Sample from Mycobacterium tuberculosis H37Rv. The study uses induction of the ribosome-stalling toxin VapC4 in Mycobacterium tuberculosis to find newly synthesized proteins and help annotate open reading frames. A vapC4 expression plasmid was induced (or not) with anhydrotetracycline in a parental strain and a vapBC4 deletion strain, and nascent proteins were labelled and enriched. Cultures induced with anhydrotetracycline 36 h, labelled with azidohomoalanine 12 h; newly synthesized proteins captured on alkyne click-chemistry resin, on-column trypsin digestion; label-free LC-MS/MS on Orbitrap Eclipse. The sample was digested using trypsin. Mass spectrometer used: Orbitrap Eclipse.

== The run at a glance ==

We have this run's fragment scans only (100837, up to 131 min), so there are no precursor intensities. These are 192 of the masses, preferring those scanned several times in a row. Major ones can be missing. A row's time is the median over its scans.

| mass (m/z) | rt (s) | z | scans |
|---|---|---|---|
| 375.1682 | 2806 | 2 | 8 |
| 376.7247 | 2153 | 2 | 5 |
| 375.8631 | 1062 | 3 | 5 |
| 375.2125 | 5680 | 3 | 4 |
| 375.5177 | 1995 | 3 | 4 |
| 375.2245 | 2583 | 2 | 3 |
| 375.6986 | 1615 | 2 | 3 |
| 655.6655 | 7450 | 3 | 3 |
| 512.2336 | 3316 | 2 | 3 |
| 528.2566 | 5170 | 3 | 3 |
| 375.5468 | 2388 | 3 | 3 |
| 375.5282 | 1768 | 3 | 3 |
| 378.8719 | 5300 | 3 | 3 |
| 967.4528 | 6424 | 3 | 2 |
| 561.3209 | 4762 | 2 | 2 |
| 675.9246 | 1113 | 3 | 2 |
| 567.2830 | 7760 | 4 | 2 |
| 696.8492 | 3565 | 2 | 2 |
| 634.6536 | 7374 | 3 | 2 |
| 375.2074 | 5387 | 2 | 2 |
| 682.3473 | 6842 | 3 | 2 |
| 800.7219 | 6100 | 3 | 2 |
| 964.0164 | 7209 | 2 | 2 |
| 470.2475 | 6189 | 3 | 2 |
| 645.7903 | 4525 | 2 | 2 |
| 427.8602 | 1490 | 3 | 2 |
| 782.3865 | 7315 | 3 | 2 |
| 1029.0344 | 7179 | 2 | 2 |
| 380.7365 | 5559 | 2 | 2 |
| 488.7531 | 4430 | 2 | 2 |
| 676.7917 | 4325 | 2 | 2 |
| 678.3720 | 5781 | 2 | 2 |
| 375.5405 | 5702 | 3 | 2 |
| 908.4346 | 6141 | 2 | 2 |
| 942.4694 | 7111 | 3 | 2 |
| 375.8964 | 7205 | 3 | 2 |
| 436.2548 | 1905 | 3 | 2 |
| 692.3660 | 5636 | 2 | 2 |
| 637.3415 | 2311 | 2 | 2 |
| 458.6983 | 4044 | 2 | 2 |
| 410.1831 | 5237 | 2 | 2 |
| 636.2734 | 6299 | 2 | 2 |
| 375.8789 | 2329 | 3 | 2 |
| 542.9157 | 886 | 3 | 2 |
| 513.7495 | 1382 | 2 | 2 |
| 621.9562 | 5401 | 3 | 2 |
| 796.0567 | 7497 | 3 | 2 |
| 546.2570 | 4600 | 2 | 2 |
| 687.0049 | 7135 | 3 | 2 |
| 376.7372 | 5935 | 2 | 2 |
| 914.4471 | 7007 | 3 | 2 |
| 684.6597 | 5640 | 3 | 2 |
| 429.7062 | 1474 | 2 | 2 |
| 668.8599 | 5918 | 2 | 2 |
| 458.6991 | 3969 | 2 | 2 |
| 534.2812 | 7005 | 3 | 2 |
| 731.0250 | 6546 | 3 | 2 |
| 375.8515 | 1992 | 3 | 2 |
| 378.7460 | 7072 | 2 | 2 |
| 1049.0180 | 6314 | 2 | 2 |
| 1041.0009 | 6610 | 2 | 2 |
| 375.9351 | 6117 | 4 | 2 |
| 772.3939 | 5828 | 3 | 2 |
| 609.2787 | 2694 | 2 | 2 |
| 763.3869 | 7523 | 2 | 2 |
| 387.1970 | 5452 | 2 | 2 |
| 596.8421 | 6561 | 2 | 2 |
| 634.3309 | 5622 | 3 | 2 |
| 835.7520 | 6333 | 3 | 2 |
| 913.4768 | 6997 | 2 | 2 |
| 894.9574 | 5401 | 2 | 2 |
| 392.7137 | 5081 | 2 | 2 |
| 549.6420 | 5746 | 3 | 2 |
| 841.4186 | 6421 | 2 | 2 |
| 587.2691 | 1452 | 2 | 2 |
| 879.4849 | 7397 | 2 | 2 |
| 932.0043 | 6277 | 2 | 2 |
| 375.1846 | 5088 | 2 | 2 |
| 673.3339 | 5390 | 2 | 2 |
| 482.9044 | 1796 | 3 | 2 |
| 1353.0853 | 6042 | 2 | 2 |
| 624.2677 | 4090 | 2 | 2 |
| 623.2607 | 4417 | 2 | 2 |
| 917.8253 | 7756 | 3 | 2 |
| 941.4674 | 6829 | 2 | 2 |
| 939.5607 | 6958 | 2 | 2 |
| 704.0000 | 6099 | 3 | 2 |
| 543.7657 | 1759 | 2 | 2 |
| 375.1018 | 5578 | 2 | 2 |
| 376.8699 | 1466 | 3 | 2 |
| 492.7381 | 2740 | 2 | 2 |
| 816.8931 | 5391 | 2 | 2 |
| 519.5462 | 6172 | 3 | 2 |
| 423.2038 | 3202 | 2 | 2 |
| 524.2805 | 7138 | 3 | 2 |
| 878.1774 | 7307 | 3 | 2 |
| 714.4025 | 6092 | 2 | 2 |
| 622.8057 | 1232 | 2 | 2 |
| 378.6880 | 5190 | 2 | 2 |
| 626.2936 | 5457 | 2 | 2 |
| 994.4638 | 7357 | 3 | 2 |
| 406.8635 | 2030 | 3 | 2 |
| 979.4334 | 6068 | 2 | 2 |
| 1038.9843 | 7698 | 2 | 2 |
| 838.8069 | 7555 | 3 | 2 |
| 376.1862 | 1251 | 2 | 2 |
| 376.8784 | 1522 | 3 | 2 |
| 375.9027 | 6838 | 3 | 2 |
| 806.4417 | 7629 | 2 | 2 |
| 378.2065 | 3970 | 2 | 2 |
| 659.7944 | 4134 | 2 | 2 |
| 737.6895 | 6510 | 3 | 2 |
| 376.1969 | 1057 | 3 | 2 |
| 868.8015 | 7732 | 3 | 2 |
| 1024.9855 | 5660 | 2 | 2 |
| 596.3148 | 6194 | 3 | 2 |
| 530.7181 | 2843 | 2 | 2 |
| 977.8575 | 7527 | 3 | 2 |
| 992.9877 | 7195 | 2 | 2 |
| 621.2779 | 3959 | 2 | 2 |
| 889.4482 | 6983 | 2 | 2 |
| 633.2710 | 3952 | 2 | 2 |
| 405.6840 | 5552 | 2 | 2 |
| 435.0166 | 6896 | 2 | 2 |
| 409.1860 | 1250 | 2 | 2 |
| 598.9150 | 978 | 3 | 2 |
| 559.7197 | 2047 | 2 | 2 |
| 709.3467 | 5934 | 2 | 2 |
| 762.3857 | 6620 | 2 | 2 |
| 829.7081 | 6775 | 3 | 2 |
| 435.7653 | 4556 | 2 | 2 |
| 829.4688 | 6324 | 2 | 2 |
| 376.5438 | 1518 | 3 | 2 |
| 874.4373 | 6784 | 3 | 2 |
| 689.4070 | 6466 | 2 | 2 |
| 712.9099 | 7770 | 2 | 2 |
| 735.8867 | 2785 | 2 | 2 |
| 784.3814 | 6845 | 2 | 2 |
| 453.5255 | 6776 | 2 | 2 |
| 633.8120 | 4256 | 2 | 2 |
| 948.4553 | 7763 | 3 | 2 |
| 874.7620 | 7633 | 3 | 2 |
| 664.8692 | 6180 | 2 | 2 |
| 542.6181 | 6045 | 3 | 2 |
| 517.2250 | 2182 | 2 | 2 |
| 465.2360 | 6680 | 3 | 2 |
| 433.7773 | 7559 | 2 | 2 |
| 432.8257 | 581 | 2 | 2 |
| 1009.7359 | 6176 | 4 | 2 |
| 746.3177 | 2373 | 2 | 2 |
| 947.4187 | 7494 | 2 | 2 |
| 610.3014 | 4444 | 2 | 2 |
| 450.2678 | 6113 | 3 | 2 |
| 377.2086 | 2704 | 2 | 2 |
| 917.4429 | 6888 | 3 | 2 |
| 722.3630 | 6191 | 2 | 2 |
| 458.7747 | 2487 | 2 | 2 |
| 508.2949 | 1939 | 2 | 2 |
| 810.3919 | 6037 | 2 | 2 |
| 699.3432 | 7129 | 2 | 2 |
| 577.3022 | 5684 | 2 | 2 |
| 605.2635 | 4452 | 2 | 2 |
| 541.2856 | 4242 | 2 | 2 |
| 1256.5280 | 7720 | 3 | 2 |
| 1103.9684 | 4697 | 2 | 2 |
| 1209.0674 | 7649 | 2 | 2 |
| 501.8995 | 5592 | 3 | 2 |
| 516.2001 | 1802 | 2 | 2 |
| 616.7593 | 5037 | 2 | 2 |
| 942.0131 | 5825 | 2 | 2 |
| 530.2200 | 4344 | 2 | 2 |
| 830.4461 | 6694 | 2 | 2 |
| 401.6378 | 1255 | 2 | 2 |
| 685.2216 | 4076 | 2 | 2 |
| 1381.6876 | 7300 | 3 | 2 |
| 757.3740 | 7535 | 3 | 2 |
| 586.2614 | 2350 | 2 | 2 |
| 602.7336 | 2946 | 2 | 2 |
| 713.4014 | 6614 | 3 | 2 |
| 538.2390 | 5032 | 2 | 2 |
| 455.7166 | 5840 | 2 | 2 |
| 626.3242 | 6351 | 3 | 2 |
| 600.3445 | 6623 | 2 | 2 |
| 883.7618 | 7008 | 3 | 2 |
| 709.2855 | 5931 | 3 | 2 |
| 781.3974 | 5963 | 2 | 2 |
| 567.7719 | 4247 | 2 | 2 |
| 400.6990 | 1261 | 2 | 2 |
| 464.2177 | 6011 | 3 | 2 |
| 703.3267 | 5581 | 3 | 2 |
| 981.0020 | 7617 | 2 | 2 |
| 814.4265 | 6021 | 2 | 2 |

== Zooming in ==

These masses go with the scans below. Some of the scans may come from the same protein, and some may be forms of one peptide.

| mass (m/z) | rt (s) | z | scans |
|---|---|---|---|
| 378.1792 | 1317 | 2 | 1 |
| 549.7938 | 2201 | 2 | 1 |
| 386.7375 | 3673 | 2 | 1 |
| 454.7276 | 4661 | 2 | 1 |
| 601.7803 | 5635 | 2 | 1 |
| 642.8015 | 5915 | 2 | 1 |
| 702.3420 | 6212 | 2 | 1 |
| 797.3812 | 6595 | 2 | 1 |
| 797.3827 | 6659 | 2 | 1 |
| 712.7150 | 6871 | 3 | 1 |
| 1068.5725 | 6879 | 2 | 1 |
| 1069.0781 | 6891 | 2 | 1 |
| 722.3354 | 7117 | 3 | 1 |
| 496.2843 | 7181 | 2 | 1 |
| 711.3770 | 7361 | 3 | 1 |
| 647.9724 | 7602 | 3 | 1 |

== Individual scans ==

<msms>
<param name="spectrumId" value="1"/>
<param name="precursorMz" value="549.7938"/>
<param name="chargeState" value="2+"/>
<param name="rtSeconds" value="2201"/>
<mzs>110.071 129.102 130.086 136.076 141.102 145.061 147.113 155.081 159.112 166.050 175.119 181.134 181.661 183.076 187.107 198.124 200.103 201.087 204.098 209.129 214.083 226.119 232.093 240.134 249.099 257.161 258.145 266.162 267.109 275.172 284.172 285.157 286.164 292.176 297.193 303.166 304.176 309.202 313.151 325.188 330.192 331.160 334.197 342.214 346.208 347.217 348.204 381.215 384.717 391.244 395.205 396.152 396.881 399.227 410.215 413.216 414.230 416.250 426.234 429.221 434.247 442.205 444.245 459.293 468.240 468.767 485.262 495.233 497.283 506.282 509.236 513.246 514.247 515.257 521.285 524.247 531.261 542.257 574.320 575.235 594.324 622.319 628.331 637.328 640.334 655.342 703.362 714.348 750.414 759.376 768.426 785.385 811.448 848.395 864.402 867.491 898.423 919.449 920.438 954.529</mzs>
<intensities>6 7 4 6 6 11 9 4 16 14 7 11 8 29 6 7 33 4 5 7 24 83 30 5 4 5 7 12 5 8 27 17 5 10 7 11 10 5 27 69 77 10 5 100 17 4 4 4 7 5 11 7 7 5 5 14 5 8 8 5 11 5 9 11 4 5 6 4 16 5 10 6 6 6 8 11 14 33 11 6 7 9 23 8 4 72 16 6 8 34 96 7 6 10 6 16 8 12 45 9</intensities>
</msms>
Peak annotations: y(1) +K (147.113), y(2) +H (284.172), y(3) +E (413.216), y(4) +E (542.257), y(5) +I (655.342), y(6) +L (768.426), y(6)++ (384.717), y(7) +V (867.491), y(7)++ (434.247), y(8) +S (954.529), y(9)++ +G (506.282), b(2) +SG (145.061), b(3) +S (232.093), b(4) +V (331.160), b(5) +L (444.245), y(1)-H2O (129.102), y(1)-NH3 (130.086), y(2)-H2O (266.162), y(3)-H2O (395.205), y(4)-H2O (524.247), y(5)-H2O (637.328), y(6)-H2O (750.414), y(8)-H2O++ (468.767), b(3)-H2O (214.083), b(4)-H2O (313.151), b(5)-H2O (426.234), a(3) (204.098), a(4) (303.166), a(5) (416.250), int EEH (396.152), int LIEE (485.262), int IEEH (509.236), Imm-H (110.071)
Ranked matches:
1. SGSVLIEEHK | confident, 99%

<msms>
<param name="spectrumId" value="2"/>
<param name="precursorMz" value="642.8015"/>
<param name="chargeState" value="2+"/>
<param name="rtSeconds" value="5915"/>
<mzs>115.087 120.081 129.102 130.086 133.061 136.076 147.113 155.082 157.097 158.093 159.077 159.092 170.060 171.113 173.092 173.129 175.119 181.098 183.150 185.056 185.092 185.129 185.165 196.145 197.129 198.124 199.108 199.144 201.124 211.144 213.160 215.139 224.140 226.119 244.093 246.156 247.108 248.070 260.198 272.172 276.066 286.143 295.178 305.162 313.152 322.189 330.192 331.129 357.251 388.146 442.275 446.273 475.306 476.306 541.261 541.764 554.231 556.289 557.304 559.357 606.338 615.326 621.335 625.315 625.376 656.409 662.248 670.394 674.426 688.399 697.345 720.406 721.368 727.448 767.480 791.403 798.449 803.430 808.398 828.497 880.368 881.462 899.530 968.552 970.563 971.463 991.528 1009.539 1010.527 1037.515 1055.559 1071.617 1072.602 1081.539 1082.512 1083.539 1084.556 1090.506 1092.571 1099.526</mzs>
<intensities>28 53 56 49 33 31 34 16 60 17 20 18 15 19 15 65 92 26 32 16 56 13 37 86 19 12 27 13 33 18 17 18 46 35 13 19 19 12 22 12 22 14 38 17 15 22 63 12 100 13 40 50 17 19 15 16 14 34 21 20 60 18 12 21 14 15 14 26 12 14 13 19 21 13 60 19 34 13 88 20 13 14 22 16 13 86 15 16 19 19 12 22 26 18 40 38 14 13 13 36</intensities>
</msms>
Peak annotations: y(1) +K (147.113), y(2) +I (260.198), y(3) +P (357.251), y(6) +FAV (674.426), y(9) +GDY (1009.539), b(2) +DC[Carbamidomethyl] (276.066), y(1)-H2O (129.102), y(1)-NH3 (130.086), y(9)-H2O (991.528), a(2) (248.070), Imm-F (120.081), Imm-Y (136.076)
Ranked matches:
1. DC[Carbamidomethyl]GDYFAVPIK | fairly confident, 90%
Further peaks fit a co-eluting peptide: SLDGLQIDAPVR (2+, m/z 642.35): y(1) (175.119), b(2) (201.124), y(5) (557.304), y(6) (670.394), y(7) (798.449), y(9) (968.552)

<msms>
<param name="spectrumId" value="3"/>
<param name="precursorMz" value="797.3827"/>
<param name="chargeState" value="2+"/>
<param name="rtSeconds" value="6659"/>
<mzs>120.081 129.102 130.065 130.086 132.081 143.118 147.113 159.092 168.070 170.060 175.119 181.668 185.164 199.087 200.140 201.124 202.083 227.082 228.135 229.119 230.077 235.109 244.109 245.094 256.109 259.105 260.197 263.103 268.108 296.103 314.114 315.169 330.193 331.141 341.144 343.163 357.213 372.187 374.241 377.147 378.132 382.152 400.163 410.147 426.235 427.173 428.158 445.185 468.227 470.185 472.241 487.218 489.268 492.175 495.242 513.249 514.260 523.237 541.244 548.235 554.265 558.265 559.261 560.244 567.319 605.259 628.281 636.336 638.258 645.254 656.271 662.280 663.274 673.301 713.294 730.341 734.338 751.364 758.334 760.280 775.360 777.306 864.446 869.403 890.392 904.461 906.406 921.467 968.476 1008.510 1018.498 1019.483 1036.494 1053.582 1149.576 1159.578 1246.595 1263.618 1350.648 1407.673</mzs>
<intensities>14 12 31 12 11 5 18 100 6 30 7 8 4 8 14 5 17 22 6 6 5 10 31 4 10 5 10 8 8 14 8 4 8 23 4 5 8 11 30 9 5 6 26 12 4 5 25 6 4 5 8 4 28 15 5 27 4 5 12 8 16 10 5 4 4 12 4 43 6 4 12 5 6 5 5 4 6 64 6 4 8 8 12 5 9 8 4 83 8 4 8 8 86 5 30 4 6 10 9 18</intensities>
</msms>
Peak annotations: y(1) +K (147.113), y(2) +I (260.197), y(3) +N (374.241), y(4) +D (489.268), y(5) +F (636.336), y(6) +D (751.364), y(7) +I (864.446), y(8) +G (921.467), y(9) +D (1036.494), y(10) +L (1149.576), y(11) +N (1263.618), y(12) +S (1350.648), y(13) +G (1407.673), b(2) +WG (244.109), b(3) +S (331.141), b(4) +N (445.185), b(5) +L (558.265), b(6) +D (673.301), y(1)-H2O (129.102), y(1)-NH3 (130.086), y(3)-NH3 (357.213), y(4)-NH3 (472.241), y(6)-NH3 (734.338), y(9)-H2O (1018.498), y(9)-NH3 (1019.483), y(11)-NH3 (1246.595), b(4)-H2O (427.173), b(4)-NH3 (428.158), b(5)-NH3 (541.244), b(6)-NH3 (656.271), b(7)-NH3 (713.294), int NL-CO (200.140), int LD-CO (201.124), int SN (202.083), int NL (228.135), int LD (229.119), int DN (230.077), int DF-CO (235.109), int GSN (259.105), int DF (263.103), int SNL (315.169), int NLD (343.163), int GSNL (372.187), int FDN (377.147), int DFD (378.132), int DFDN (492.175), Imm-F (120.081), Imm-W (159.092)
Ranked matches:
1. WGSNLDGIDFDNIK | confident, 99%

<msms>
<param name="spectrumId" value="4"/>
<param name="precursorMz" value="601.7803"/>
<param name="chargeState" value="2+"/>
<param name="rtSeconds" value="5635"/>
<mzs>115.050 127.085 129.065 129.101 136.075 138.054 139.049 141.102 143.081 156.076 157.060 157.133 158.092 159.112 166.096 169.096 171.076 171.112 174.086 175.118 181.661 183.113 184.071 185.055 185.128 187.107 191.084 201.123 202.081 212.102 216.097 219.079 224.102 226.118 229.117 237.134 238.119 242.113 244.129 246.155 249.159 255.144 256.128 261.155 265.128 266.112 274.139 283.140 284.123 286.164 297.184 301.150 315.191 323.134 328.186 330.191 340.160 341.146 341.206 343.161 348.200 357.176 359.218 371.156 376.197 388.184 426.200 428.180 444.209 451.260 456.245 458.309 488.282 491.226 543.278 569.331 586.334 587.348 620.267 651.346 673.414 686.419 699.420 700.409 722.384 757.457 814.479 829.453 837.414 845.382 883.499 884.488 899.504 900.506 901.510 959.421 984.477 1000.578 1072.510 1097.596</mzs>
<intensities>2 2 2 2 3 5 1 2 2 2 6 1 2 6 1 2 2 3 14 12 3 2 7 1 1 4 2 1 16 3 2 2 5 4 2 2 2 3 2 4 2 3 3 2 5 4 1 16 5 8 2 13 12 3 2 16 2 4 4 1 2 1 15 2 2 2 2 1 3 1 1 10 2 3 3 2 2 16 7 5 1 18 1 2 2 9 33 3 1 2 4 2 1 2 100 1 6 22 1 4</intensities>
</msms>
Peak annotations: y(1) +R (175.118), y(4) +LAE (488.282), y(5) +Y (651.346), y(6) +A (722.384), y(7) +D (837.414), y(8) +F (984.477), b(2) +AM[Oxidation] (219.079), y(1)-NH3 (158.092), a(2) (191.084), Imm-Y (136.075)
Ranked matches:
1. AM[Oxidation]FDAYLAER | fairly confident, 90%
Further peaks fit a co-eluting peptide: NSVSGAVEVLAR (2+, m/z 601.33): b(2) (202.081), y(2) (246.155), b(3) (301.150), b(4) (388.184), y(4) (458.309), y(5) (587.348), y(6) (686.419), y(7) (757.457), y(8) (814.479), y(9) (901.510), y(10) (1000.578)

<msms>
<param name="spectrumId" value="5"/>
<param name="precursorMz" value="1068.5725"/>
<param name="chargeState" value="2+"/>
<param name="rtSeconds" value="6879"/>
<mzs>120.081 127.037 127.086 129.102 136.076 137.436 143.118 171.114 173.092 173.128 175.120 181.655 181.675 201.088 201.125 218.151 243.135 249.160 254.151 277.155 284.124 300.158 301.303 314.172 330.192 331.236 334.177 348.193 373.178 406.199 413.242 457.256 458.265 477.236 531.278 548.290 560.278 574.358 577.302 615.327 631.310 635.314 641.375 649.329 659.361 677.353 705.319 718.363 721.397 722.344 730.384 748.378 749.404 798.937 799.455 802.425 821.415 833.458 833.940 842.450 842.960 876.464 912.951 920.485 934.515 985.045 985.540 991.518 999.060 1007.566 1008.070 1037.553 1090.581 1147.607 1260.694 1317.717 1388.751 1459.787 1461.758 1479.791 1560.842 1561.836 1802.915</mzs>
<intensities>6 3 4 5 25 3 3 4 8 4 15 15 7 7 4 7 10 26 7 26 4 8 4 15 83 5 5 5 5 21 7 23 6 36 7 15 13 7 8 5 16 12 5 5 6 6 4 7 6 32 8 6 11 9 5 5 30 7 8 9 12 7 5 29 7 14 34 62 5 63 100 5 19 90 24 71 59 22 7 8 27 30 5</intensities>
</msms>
Peak annotations: y(1) +R (175.120), y(6) (635.314), y(7) +S (722.344), y(8) +V (821.415), y(9) +V (920.485), y(10) +A (991.518), y(11) +V (1090.581), y(12) +G (1147.607), y(13) +L (1260.694), y(14) +G (1317.717), y(14)++ (659.361), y(15) +A (1388.751), y(16) +A (1459.787), y(17) +T (1560.842), b(2) +YL (277.155), b(3) +E (406.199), b(4) +A (477.236), b(6) +VT (677.353), y(7)-NH3 (705.319), y(16)-H2O++ (721.397), a(2) (249.160), int AV-CO (143.118), int AV (171.114), int TA (173.092), int VT-CO (173.128), int EA (201.088), int VT (201.125), int LE (243.135), int EAV (300.158), int LEA (314.172), int LEAV (413.242), Imm-Y (136.076), y(17) isotope (1561.836)
Ranked matches:
1. YLEAVTAAGLGVAVVSSSANTR | confident, 99%

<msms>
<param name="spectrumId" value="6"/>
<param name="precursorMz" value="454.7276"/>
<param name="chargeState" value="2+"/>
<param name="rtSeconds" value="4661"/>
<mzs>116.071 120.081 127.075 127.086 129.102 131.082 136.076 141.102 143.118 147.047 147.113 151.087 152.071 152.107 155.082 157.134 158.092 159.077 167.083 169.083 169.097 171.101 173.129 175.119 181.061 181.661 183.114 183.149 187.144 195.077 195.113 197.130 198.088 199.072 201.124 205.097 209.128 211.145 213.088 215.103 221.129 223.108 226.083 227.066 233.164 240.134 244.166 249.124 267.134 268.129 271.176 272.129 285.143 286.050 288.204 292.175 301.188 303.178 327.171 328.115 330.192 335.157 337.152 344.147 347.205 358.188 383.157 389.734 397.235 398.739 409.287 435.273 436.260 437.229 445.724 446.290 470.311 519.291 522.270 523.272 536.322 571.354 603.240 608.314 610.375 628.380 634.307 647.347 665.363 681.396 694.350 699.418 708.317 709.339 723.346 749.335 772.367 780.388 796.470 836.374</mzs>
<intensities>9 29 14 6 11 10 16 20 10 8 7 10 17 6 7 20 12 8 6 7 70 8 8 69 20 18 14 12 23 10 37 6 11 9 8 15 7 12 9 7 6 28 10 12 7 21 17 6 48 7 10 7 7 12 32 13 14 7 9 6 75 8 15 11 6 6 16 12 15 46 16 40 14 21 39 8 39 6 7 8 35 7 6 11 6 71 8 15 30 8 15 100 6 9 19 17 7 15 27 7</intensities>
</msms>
Peak annotations: y(1) +R (175.119), y(2) +L (288.204), y(3) +F (435.273), y(4) +T (536.322), y(5) +E (665.363), y(6) +D (780.388), y(1)-NH3 (158.092), y(2)-NH3 (271.176), y(4)-NH3 (519.291), y(5)-H2O (647.347), b(2)-H2O (226.083), b(2)-NH3 (227.066), b(5)-H2O (603.240), p-H2O++ (445.724), Imm-F (120.081)
Ranked matches:
1. QDETFLR | confident, 99%
Further peaks fit a co-eluting peptide: LPAGTPVVR (2+, m/z 455.28): b(2) (211.145), y(4) (470.311), y(5) (571.354), y(6) (628.380), y(7) (699.418), y(8) (796.470)

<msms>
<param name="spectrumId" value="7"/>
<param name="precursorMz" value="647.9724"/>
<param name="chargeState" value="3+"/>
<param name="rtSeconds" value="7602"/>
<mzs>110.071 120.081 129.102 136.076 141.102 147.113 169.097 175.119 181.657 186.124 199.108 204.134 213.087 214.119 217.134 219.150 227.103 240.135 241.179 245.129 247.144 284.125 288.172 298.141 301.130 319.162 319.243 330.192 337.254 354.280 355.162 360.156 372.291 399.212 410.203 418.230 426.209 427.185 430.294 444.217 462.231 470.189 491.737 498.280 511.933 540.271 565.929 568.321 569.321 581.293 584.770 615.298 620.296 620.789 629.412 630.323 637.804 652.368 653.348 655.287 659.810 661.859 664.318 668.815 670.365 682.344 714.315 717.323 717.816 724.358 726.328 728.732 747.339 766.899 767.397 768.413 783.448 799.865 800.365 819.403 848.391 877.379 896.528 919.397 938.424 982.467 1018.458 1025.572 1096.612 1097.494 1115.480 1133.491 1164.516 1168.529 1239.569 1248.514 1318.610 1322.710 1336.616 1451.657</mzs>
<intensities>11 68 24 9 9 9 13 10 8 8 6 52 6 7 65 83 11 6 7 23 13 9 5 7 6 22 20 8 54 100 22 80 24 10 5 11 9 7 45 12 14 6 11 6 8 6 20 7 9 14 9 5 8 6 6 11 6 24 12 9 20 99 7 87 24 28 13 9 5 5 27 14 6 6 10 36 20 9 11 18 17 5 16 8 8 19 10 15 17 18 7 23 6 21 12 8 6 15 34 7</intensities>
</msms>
Peak annotations: y(1) +K (147.113), y(2) +G (204.134), y(3) +D (319.162), y(4) +V (418.230), y(5) +Y (581.293), y(6) +T (682.344), y(7) +H (819.403), y(7)++ (410.203), y(8) +Y (982.467), y(8)++ (491.737), y(9) +D (1097.494), y(10) +A (1168.529), y(10)++ (584.770), y(11) +A (1239.569), y(11)++ (620.296), y(12) +P (1336.616), y(12)++ (668.815), y(13) +D (1451.657), y(13)++ (726.328), y(14)++ +F (799.865), y(15)++ +P (848.391), y(15)+++ (565.929), b(2) +FV (247.144), y(1)-H2O (129.102), y(2)-H2O (186.124), y(12)-H2O (1318.610), y(12)-H2O++ (659.810), y(13)-H2O++ (717.323), y(13)-NH3++ (717.816), a(2) (219.150), int PAA (240.135), int DPA (284.125), int DPAA (355.162), int PFD (360.156), int PAADYH (655.287), Imm-H (110.071), Imm-F (120.081), Imm-Y (136.076), y(14)++ isotope (800.365)
Ranked matches:
1. FVPFDPAADYHTYVDGK | confident, 99%

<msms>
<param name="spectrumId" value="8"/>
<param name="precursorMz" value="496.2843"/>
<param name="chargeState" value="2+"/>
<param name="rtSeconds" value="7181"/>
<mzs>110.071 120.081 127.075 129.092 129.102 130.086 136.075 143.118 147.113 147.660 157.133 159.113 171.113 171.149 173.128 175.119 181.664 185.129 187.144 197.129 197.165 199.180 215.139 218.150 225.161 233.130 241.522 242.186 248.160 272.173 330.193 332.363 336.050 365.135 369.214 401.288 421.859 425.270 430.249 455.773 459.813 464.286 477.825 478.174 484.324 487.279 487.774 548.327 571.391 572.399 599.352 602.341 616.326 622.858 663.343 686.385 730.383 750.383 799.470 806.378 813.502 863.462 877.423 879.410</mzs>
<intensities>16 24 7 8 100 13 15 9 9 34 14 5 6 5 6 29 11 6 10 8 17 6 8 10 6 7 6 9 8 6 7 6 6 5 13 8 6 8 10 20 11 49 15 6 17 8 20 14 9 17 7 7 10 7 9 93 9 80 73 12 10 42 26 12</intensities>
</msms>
Peak annotations: y(1) +R (175.119), y(4) +LLM[Oxidation] (548.327), y(5) +D (663.343), y(6) +S (750.383), y(7) +L (863.462), b(2) +KL (242.186), y(4)-CH4SO (484.324), y(5)-CH4SO (599.352), y(6)-CH4SO (686.385), y(7)-CH4SO (799.470), b(2)-NH3 (225.161), p-CH4SO++ (464.286), p-H2O++ (487.279), p-NH3++ (487.774)
Ranked matches:
1. KLSDLLM[Oxidation]R | confident, 99%

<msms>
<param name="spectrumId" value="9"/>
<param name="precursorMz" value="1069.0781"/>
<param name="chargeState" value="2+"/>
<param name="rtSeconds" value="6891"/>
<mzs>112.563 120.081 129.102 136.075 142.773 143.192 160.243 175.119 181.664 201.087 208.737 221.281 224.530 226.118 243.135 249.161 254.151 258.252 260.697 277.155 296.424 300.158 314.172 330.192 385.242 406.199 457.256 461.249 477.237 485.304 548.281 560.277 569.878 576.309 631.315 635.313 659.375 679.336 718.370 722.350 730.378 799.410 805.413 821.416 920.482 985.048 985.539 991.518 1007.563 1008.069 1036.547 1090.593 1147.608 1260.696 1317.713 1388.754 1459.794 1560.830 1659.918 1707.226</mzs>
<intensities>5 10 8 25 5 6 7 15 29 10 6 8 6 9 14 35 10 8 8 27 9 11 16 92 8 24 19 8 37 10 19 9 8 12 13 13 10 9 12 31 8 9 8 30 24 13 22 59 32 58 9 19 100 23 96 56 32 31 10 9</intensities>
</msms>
Peak annotations: y(1) +R (175.119), y(4) +ANT (461.249), y(5) +S (548.281), y(6) +S (635.313), y(7) +S (722.350), y(8) +V (821.416), y(9) +V (920.482), y(10) +A (991.518), y(11) +V (1090.593), y(12) +G (1147.608), y(13) +L (1260.696), y(14) +G (1317.713), y(15) +A (1388.754), y(16) +A (1459.794), y(17) +T (1560.830), y(18) +V (1659.918), b(2) +YL (277.155), b(3) +E (406.199), b(4) +A (477.237), b(5) +V (576.309), b(7)-H2O (730.378), a(2) (249.161), int EA (201.087), int LE (243.135), int EAV (300.158), int LEA (314.172), Imm-Y (136.075)
Ranked matches:
1. YLEAVTAAGLGVAVVSSSANTR as its M+1 isotope | fairly confident, 90%

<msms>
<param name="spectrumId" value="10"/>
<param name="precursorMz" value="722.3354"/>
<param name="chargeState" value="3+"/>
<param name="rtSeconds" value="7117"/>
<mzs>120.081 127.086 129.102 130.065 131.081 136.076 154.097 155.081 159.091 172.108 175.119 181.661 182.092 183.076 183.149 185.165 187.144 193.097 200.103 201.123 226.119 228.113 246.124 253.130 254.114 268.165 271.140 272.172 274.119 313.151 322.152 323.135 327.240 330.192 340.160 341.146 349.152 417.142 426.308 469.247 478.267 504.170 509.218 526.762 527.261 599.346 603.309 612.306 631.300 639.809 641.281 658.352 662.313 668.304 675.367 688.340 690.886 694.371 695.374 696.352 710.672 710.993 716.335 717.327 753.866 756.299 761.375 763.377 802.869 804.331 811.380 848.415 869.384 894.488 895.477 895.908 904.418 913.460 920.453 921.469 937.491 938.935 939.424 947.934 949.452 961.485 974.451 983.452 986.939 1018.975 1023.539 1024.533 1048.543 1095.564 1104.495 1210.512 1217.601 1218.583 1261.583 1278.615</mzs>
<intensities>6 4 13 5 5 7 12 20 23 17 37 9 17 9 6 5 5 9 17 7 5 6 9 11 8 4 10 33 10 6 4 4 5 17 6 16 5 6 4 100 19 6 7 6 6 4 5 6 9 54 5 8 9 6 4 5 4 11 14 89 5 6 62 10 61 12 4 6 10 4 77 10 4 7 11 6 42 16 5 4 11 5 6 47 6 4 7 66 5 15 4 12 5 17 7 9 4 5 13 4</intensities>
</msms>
Peak annotations: y(1) +R (175.119), y(5) (668.304), y(7) +IR (937.491), y(7)++ (469.247), y(8)++ +D (526.762), y(10) +PE (1278.615), y(10)++ (639.809), y(11)++ +L (696.352), y(12)++ +D (753.866), y(13)++ +D (811.380), y(14)++ +W (904.418), y(15)++ +S (947.934), y(16)++ +A (983.452), y(17)++ +A (1018.975), b(2) +QA (200.103), b(3) +A (271.140), y(7)-NH3 (920.453), y(10)-NH3 (1261.583), y(10)-NH3++ (631.300), y(13)-NH3++ (802.869), y(14)-NH3++ (895.908), y(15)-H2O++ (938.935), y(15)-NH3++ (939.424), y(16)-H2O++ (974.451), b(2)-H2O (182.092), b(2)-NH3 (183.076), b(3)-H2O (253.130), b(3)-NH3 (254.114), b(4)-H2O (340.160), b(4)-NH3 (341.146), b(7)-H2O (756.299), b(8)-H2O (869.384), b(11)-H2O (1210.512), b(17)-H2O++ (986.939), a(2) (172.108), p-H2O+++ (716.335), int SW-CO (246.124), int SW (274.119), int WDD (417.142), int SWDD (504.170), Imm-Y (136.076), Imm-W (159.091), y(8)++ isotope (527.261)
Ranked matches:
1. QAASWDDLPEDIRNTYDR | confident, 99%

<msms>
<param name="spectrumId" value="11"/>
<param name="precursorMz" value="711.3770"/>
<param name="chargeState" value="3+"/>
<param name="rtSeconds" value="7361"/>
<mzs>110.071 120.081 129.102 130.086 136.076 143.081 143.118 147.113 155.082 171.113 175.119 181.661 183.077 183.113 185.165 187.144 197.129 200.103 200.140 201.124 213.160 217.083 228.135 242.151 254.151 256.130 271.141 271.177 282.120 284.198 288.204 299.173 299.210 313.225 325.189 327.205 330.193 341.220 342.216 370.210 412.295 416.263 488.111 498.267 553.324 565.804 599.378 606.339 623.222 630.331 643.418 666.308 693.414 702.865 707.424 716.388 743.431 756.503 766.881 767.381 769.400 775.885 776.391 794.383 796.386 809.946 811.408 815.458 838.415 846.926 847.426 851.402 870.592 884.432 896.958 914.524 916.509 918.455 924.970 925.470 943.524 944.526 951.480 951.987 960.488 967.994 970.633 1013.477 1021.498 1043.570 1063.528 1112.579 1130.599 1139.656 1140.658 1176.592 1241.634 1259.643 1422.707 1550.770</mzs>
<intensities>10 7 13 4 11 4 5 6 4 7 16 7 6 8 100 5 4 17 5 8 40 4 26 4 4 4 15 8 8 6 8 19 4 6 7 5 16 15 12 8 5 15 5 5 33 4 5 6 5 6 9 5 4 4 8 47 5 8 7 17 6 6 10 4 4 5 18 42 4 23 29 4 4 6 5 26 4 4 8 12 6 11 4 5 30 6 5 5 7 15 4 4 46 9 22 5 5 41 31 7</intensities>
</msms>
Peak annotations: y(1) +R (175.119), y(2) +I (288.204), y(3) +Q (416.263), y(4) +H (553.324), y(5) +Y (716.388), y(6) +V (815.458), y(7) +V (914.524), y(8) +E (1043.570), y(9) +S (1130.599), y(9)++ (565.804), y(10) +E (1259.643), y(10)++ (630.331), y(11) +Y (1422.707), y(12) +Q (1550.770), y(12)++ (775.885), y(13)++ +A (811.408), y(14)++ +A (846.926), y(16)++ +GV (924.970), y(17)++ +A (960.488), b(2) +LV (213.160), b(3) +A (284.198), b(4) +G (341.220), y(2)-NH3 (271.177), y(9)-H2O (1112.579), y(10)-H2O (1241.634), y(12)-H2O++ (766.881), y(12)-NH3++ (767.381), y(14)-NH3++ (838.415), y(17)-H2O++ (951.480), a(2) (185.165), a(4) (313.225), int AA (143.081), int VA-CO (143.118), int VA (171.113), int AQ (200.103), int ES (217.083), int VAG (228.135), int QI (242.151), int AAQ (271.141), int AGVA (299.173), int VAGV (327.205), int VAAQ (370.210), Imm-H (110.071), Imm-Y (136.076), y(12)++ isotope (776.391), y(14)++ isotope (847.426), y(16)++ isotope (925.470), y(17)-H2O++ isotope (951.987)
Ranked matches:
1. LVAGVAAQYESEVVYHQIR | confident, 99%

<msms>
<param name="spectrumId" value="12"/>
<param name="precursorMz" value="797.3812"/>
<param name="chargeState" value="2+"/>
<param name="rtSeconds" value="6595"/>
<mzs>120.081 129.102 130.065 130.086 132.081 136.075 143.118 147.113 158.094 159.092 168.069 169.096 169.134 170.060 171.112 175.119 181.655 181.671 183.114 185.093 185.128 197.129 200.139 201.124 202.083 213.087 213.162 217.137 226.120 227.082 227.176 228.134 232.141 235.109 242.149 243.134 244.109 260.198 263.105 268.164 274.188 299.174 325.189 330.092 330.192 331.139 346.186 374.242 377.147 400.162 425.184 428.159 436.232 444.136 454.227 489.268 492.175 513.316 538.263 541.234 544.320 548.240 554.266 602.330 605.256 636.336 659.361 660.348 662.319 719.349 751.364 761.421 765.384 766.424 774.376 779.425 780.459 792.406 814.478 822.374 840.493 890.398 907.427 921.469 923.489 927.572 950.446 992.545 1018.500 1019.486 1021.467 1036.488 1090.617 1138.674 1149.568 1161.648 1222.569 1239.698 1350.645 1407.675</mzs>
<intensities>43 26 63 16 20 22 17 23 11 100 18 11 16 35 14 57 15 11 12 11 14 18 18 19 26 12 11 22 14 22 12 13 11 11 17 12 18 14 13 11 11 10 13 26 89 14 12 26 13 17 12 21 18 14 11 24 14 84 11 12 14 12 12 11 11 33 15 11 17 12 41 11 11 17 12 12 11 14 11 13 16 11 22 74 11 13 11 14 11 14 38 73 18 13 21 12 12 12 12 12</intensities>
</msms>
Same precursor as scan 3. Recurring here: scan 3's y(4), y(5), y(6), y(8), y(9), y(10), y(12) and y(13).
Peak annotations: y(1) +K (147.113), y(2) +I (260.198), y(3) +N (374.242), y(4) +D (489.268), y(5) +F (636.336), y(6) +D (751.364), y(8) +GI (921.469), y(9) +D (1036.488), y(10) +L (1149.568), y(12) +SN (1350.645), y(13) +G (1407.675), b(2) +WG (244.109), b(3) +S (331.139), y(1)-H2O (129.102), y(1)-NH3 (130.086), y(9)-H2O (1018.500), y(9)-NH3 (1019.486), b(4)-NH3 (428.159), b(5)-NH3 (541.234), int FDN (377.147), int DFDN (492.175), Imm-F (120.081), Imm-W (159.092)
Ranked matches:
1. WGSNLDGIDFDNIK | confident, 99%
Further peaks fit a co-eluting peptide: MLQESVDALFDNGR (2+, m/z 797.88): y(1) (175.119), y(2) (232.141), y(3) (346.186), y(7) (792.406), y(8) (907.427), y(11) (1222.569)

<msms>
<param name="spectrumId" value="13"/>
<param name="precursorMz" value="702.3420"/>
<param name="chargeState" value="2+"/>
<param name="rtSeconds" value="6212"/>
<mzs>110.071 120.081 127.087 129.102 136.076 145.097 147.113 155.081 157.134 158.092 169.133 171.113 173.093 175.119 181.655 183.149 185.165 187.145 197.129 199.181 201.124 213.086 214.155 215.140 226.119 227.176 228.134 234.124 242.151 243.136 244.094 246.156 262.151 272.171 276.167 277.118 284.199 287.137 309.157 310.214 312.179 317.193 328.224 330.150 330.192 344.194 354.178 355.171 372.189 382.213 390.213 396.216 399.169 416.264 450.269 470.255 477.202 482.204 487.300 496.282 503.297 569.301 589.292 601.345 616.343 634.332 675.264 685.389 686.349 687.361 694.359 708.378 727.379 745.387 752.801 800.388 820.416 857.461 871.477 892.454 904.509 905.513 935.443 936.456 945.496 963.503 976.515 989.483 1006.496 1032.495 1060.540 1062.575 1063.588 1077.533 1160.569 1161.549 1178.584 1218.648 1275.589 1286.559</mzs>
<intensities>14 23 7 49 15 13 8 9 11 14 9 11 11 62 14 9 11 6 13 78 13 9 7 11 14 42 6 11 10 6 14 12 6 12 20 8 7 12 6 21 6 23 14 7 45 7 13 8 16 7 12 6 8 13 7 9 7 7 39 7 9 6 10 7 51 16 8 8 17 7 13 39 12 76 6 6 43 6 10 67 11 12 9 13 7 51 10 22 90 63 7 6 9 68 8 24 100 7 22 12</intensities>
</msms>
Peak annotations: y(1) +R (175.119), y(2) +S (262.151), y(3) +Q (390.213), y(4) +L (503.297), y(5) +M (634.332), y(6) +W (820.416), y(7) +D (935.443), y(8) +P (1032.495), y(9) +E (1161.549), y(10) +N (1275.589), b(3) +KNE (372.189), y(1)-NH3 (158.092), y(5)-NH3++ (309.157), b(2)-NH3 (226.119), b(3)-H2O (354.178), a(3) (344.194)
Ranked matches:
1. KNEPDWMLQSR | confident, 99%

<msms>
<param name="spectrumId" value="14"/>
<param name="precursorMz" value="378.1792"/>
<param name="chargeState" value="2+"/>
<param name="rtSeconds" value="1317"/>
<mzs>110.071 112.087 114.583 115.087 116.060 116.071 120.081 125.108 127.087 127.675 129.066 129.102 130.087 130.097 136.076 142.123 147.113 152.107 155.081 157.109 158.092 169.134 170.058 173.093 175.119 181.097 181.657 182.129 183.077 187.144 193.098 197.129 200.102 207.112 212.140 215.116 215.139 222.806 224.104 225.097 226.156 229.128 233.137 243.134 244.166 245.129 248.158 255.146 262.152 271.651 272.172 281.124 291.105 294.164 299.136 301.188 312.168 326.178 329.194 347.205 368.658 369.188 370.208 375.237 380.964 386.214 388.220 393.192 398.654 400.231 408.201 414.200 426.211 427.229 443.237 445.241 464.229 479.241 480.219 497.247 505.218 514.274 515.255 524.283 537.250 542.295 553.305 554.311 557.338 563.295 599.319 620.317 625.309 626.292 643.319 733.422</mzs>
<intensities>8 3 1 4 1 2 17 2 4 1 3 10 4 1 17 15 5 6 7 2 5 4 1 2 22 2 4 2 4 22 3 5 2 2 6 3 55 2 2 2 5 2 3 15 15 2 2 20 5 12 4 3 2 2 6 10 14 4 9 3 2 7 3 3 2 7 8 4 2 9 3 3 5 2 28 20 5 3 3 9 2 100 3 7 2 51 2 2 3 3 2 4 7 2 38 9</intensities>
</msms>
Peak annotations: y(1) +R (175.119), y(3) +AM[Oxidation] (393.192), y(4) +A (464.229), b(2) +AG (129.066), y(1)-H2O (157.109), y(1)-NH3 (158.092), y(4)-CH4SO (400.231), y(4)-NH3++ (224.104), y(5)-CH4SO (563.295), y(6)-CH4SO (620.317), Imm-R-NH3 (112.087), Imm-Y (136.076)
Ranked matches:
1. AGYAAM[Oxidation]R | tentative, 45%
Further peaks fit a co-eluting peptide: LEAGGGPR (2+, m/z 378.70): b(2) (243.134), y(2) (272.172), y(3) (329.194), y(4) (386.214), y(5) (443.237), y(6) (514.274), y(7) (643.319)

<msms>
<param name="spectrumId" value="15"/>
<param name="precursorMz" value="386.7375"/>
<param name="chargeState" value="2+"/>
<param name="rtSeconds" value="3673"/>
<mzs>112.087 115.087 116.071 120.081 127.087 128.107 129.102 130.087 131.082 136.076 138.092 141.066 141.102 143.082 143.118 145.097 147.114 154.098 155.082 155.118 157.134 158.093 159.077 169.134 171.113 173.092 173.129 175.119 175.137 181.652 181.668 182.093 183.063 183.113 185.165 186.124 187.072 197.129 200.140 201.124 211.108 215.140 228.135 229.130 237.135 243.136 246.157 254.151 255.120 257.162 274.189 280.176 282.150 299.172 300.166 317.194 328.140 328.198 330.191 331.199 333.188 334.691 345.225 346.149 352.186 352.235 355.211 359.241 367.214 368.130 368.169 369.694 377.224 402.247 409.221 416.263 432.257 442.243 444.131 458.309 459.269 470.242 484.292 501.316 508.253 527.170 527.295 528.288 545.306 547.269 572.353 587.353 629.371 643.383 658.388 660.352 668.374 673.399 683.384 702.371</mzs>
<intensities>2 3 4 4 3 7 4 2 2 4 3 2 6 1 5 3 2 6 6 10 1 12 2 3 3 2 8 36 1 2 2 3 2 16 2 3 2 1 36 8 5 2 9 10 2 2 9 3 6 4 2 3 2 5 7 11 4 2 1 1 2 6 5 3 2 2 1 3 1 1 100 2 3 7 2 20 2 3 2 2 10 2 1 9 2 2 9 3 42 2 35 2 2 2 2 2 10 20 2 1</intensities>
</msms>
Peak annotations: y(1) +R (175.119), y(2) +V (274.189), y(3) +Q (402.247), y(4) +V (501.316), y(5) +A (572.353), y(6) +T (673.399), b(2) +VT (201.124), y(1)-NH3 (158.093), y(2)-NH3 (257.162), y(4)-NH3 (484.292), y(6)-H2O++ (328.198), b(2)-H2O (183.113), b(3)-H2O (254.151), a(2) (173.129), int AVQ (299.172), Imm-R-NH3 (112.087)
Ranked matches:
1. VTAVQVR | confident, 99%

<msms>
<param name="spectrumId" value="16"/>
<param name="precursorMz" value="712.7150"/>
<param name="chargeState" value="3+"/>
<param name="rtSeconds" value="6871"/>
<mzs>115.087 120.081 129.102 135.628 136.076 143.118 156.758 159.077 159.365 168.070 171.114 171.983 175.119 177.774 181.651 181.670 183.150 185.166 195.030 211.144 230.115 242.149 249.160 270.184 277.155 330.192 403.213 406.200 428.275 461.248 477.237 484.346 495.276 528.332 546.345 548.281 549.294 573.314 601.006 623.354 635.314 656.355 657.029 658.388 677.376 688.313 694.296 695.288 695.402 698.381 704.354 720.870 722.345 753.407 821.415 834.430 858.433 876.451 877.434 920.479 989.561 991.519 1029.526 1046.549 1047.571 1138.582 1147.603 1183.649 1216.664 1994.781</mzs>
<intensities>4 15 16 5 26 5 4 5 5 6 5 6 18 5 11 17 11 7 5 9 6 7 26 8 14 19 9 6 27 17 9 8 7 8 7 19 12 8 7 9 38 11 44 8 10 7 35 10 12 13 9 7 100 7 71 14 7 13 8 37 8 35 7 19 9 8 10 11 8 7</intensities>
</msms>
The same neutral mass as scan 5, at another charge and at about the same time. The peaks in common include scan 5's b(4), y(1), y(6), y(7), y(8), y(9), y(10) and y(12).
Peak annotations: y(1) +R (175.119), y(4) +ANT (461.248), y(5) +S (548.281), y(6) +S (635.314), y(7) +S (722.345), y(8) +V (821.415), y(9) +V (920.479), y(10) +A (991.519), y(12) +GV (1147.603), b(2) +YL (277.155), b(3) +E (406.200), b(4) +A (477.237), b(9) (876.451), b(11) +LG (1046.549), b(13) +VA (1216.664), b(9)-H2O (858.433), a(2) (249.160), int AV-CO (143.118), int SA (159.077), int AV (171.114), int AGL (242.149), int LGV (270.184), Imm-Y (136.076)
Ranked matches:
1. YLEAVTAAGLGVAVVSSSANTR | confident, 99%

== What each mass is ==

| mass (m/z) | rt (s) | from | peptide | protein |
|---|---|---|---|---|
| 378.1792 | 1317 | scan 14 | AGYAAM[Oxidation]R (only a guess) | Rv1461, if the peptide is right |
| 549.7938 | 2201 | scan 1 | SGSVLIEEHK | Rv1461 |
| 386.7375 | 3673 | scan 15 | VTAVQVR | Rv1461 |
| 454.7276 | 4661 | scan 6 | QDETFLR | Rv1461 |
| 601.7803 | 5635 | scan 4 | AM[Oxidation]FDAYLAER | Rv3400 |
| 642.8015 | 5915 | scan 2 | DC[Carbamidomethyl]GDYFAVPIK | Rv1461 |
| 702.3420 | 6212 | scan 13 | KNEPDWMLQSR | Rv1461 |
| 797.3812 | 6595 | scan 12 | WGSNLDGIDFDNIK | Rv1461 |
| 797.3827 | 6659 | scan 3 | WGSNLDGIDFDNIK | Rv1461 |
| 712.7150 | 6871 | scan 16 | YLEAVTAAGLGVAVVSSSANTR | Rv3400 |
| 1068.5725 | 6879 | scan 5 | YLEAVTAAGLGVAVVSSSANTR | Rv3400 |
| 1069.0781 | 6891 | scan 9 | YLEAVTAAGLGVAVVSSSANTR as its M+1 isotope | Rv3400 |
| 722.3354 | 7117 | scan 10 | QAASWDDLPEDIRNTYDR | Rv1461 |
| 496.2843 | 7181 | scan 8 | KLSDLLM[Oxidation]R | Rv1461 |
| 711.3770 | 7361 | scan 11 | LVAGVAAQYESEVVYHQIR | Rv1461 |
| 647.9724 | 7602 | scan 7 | FVPFDPAADYHTYVDGK | Rv3400 |

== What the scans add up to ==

- Scans 1, 2, 3, 6, 8, 10, 11, 12, 13 and 15: 9 peptides of Iron-sulfur cluster assembly SufBD family protein Rv1461 (Rv1461, P9WFP7). These scans cover residues 62-72, 87-100, 109-126, 137-155, 289-295, 433-442, 470-484 and 570-580 of its 846 residues. Scan 14 may belong here too.
- Scans 4, 5, 7, 9 and 16: 3 peptides of Beta-phosphoglucomutase (Rv3400, P9WKZ7). These scans cover residues 47-56, 64-80 and 140-161 of its 262 residues.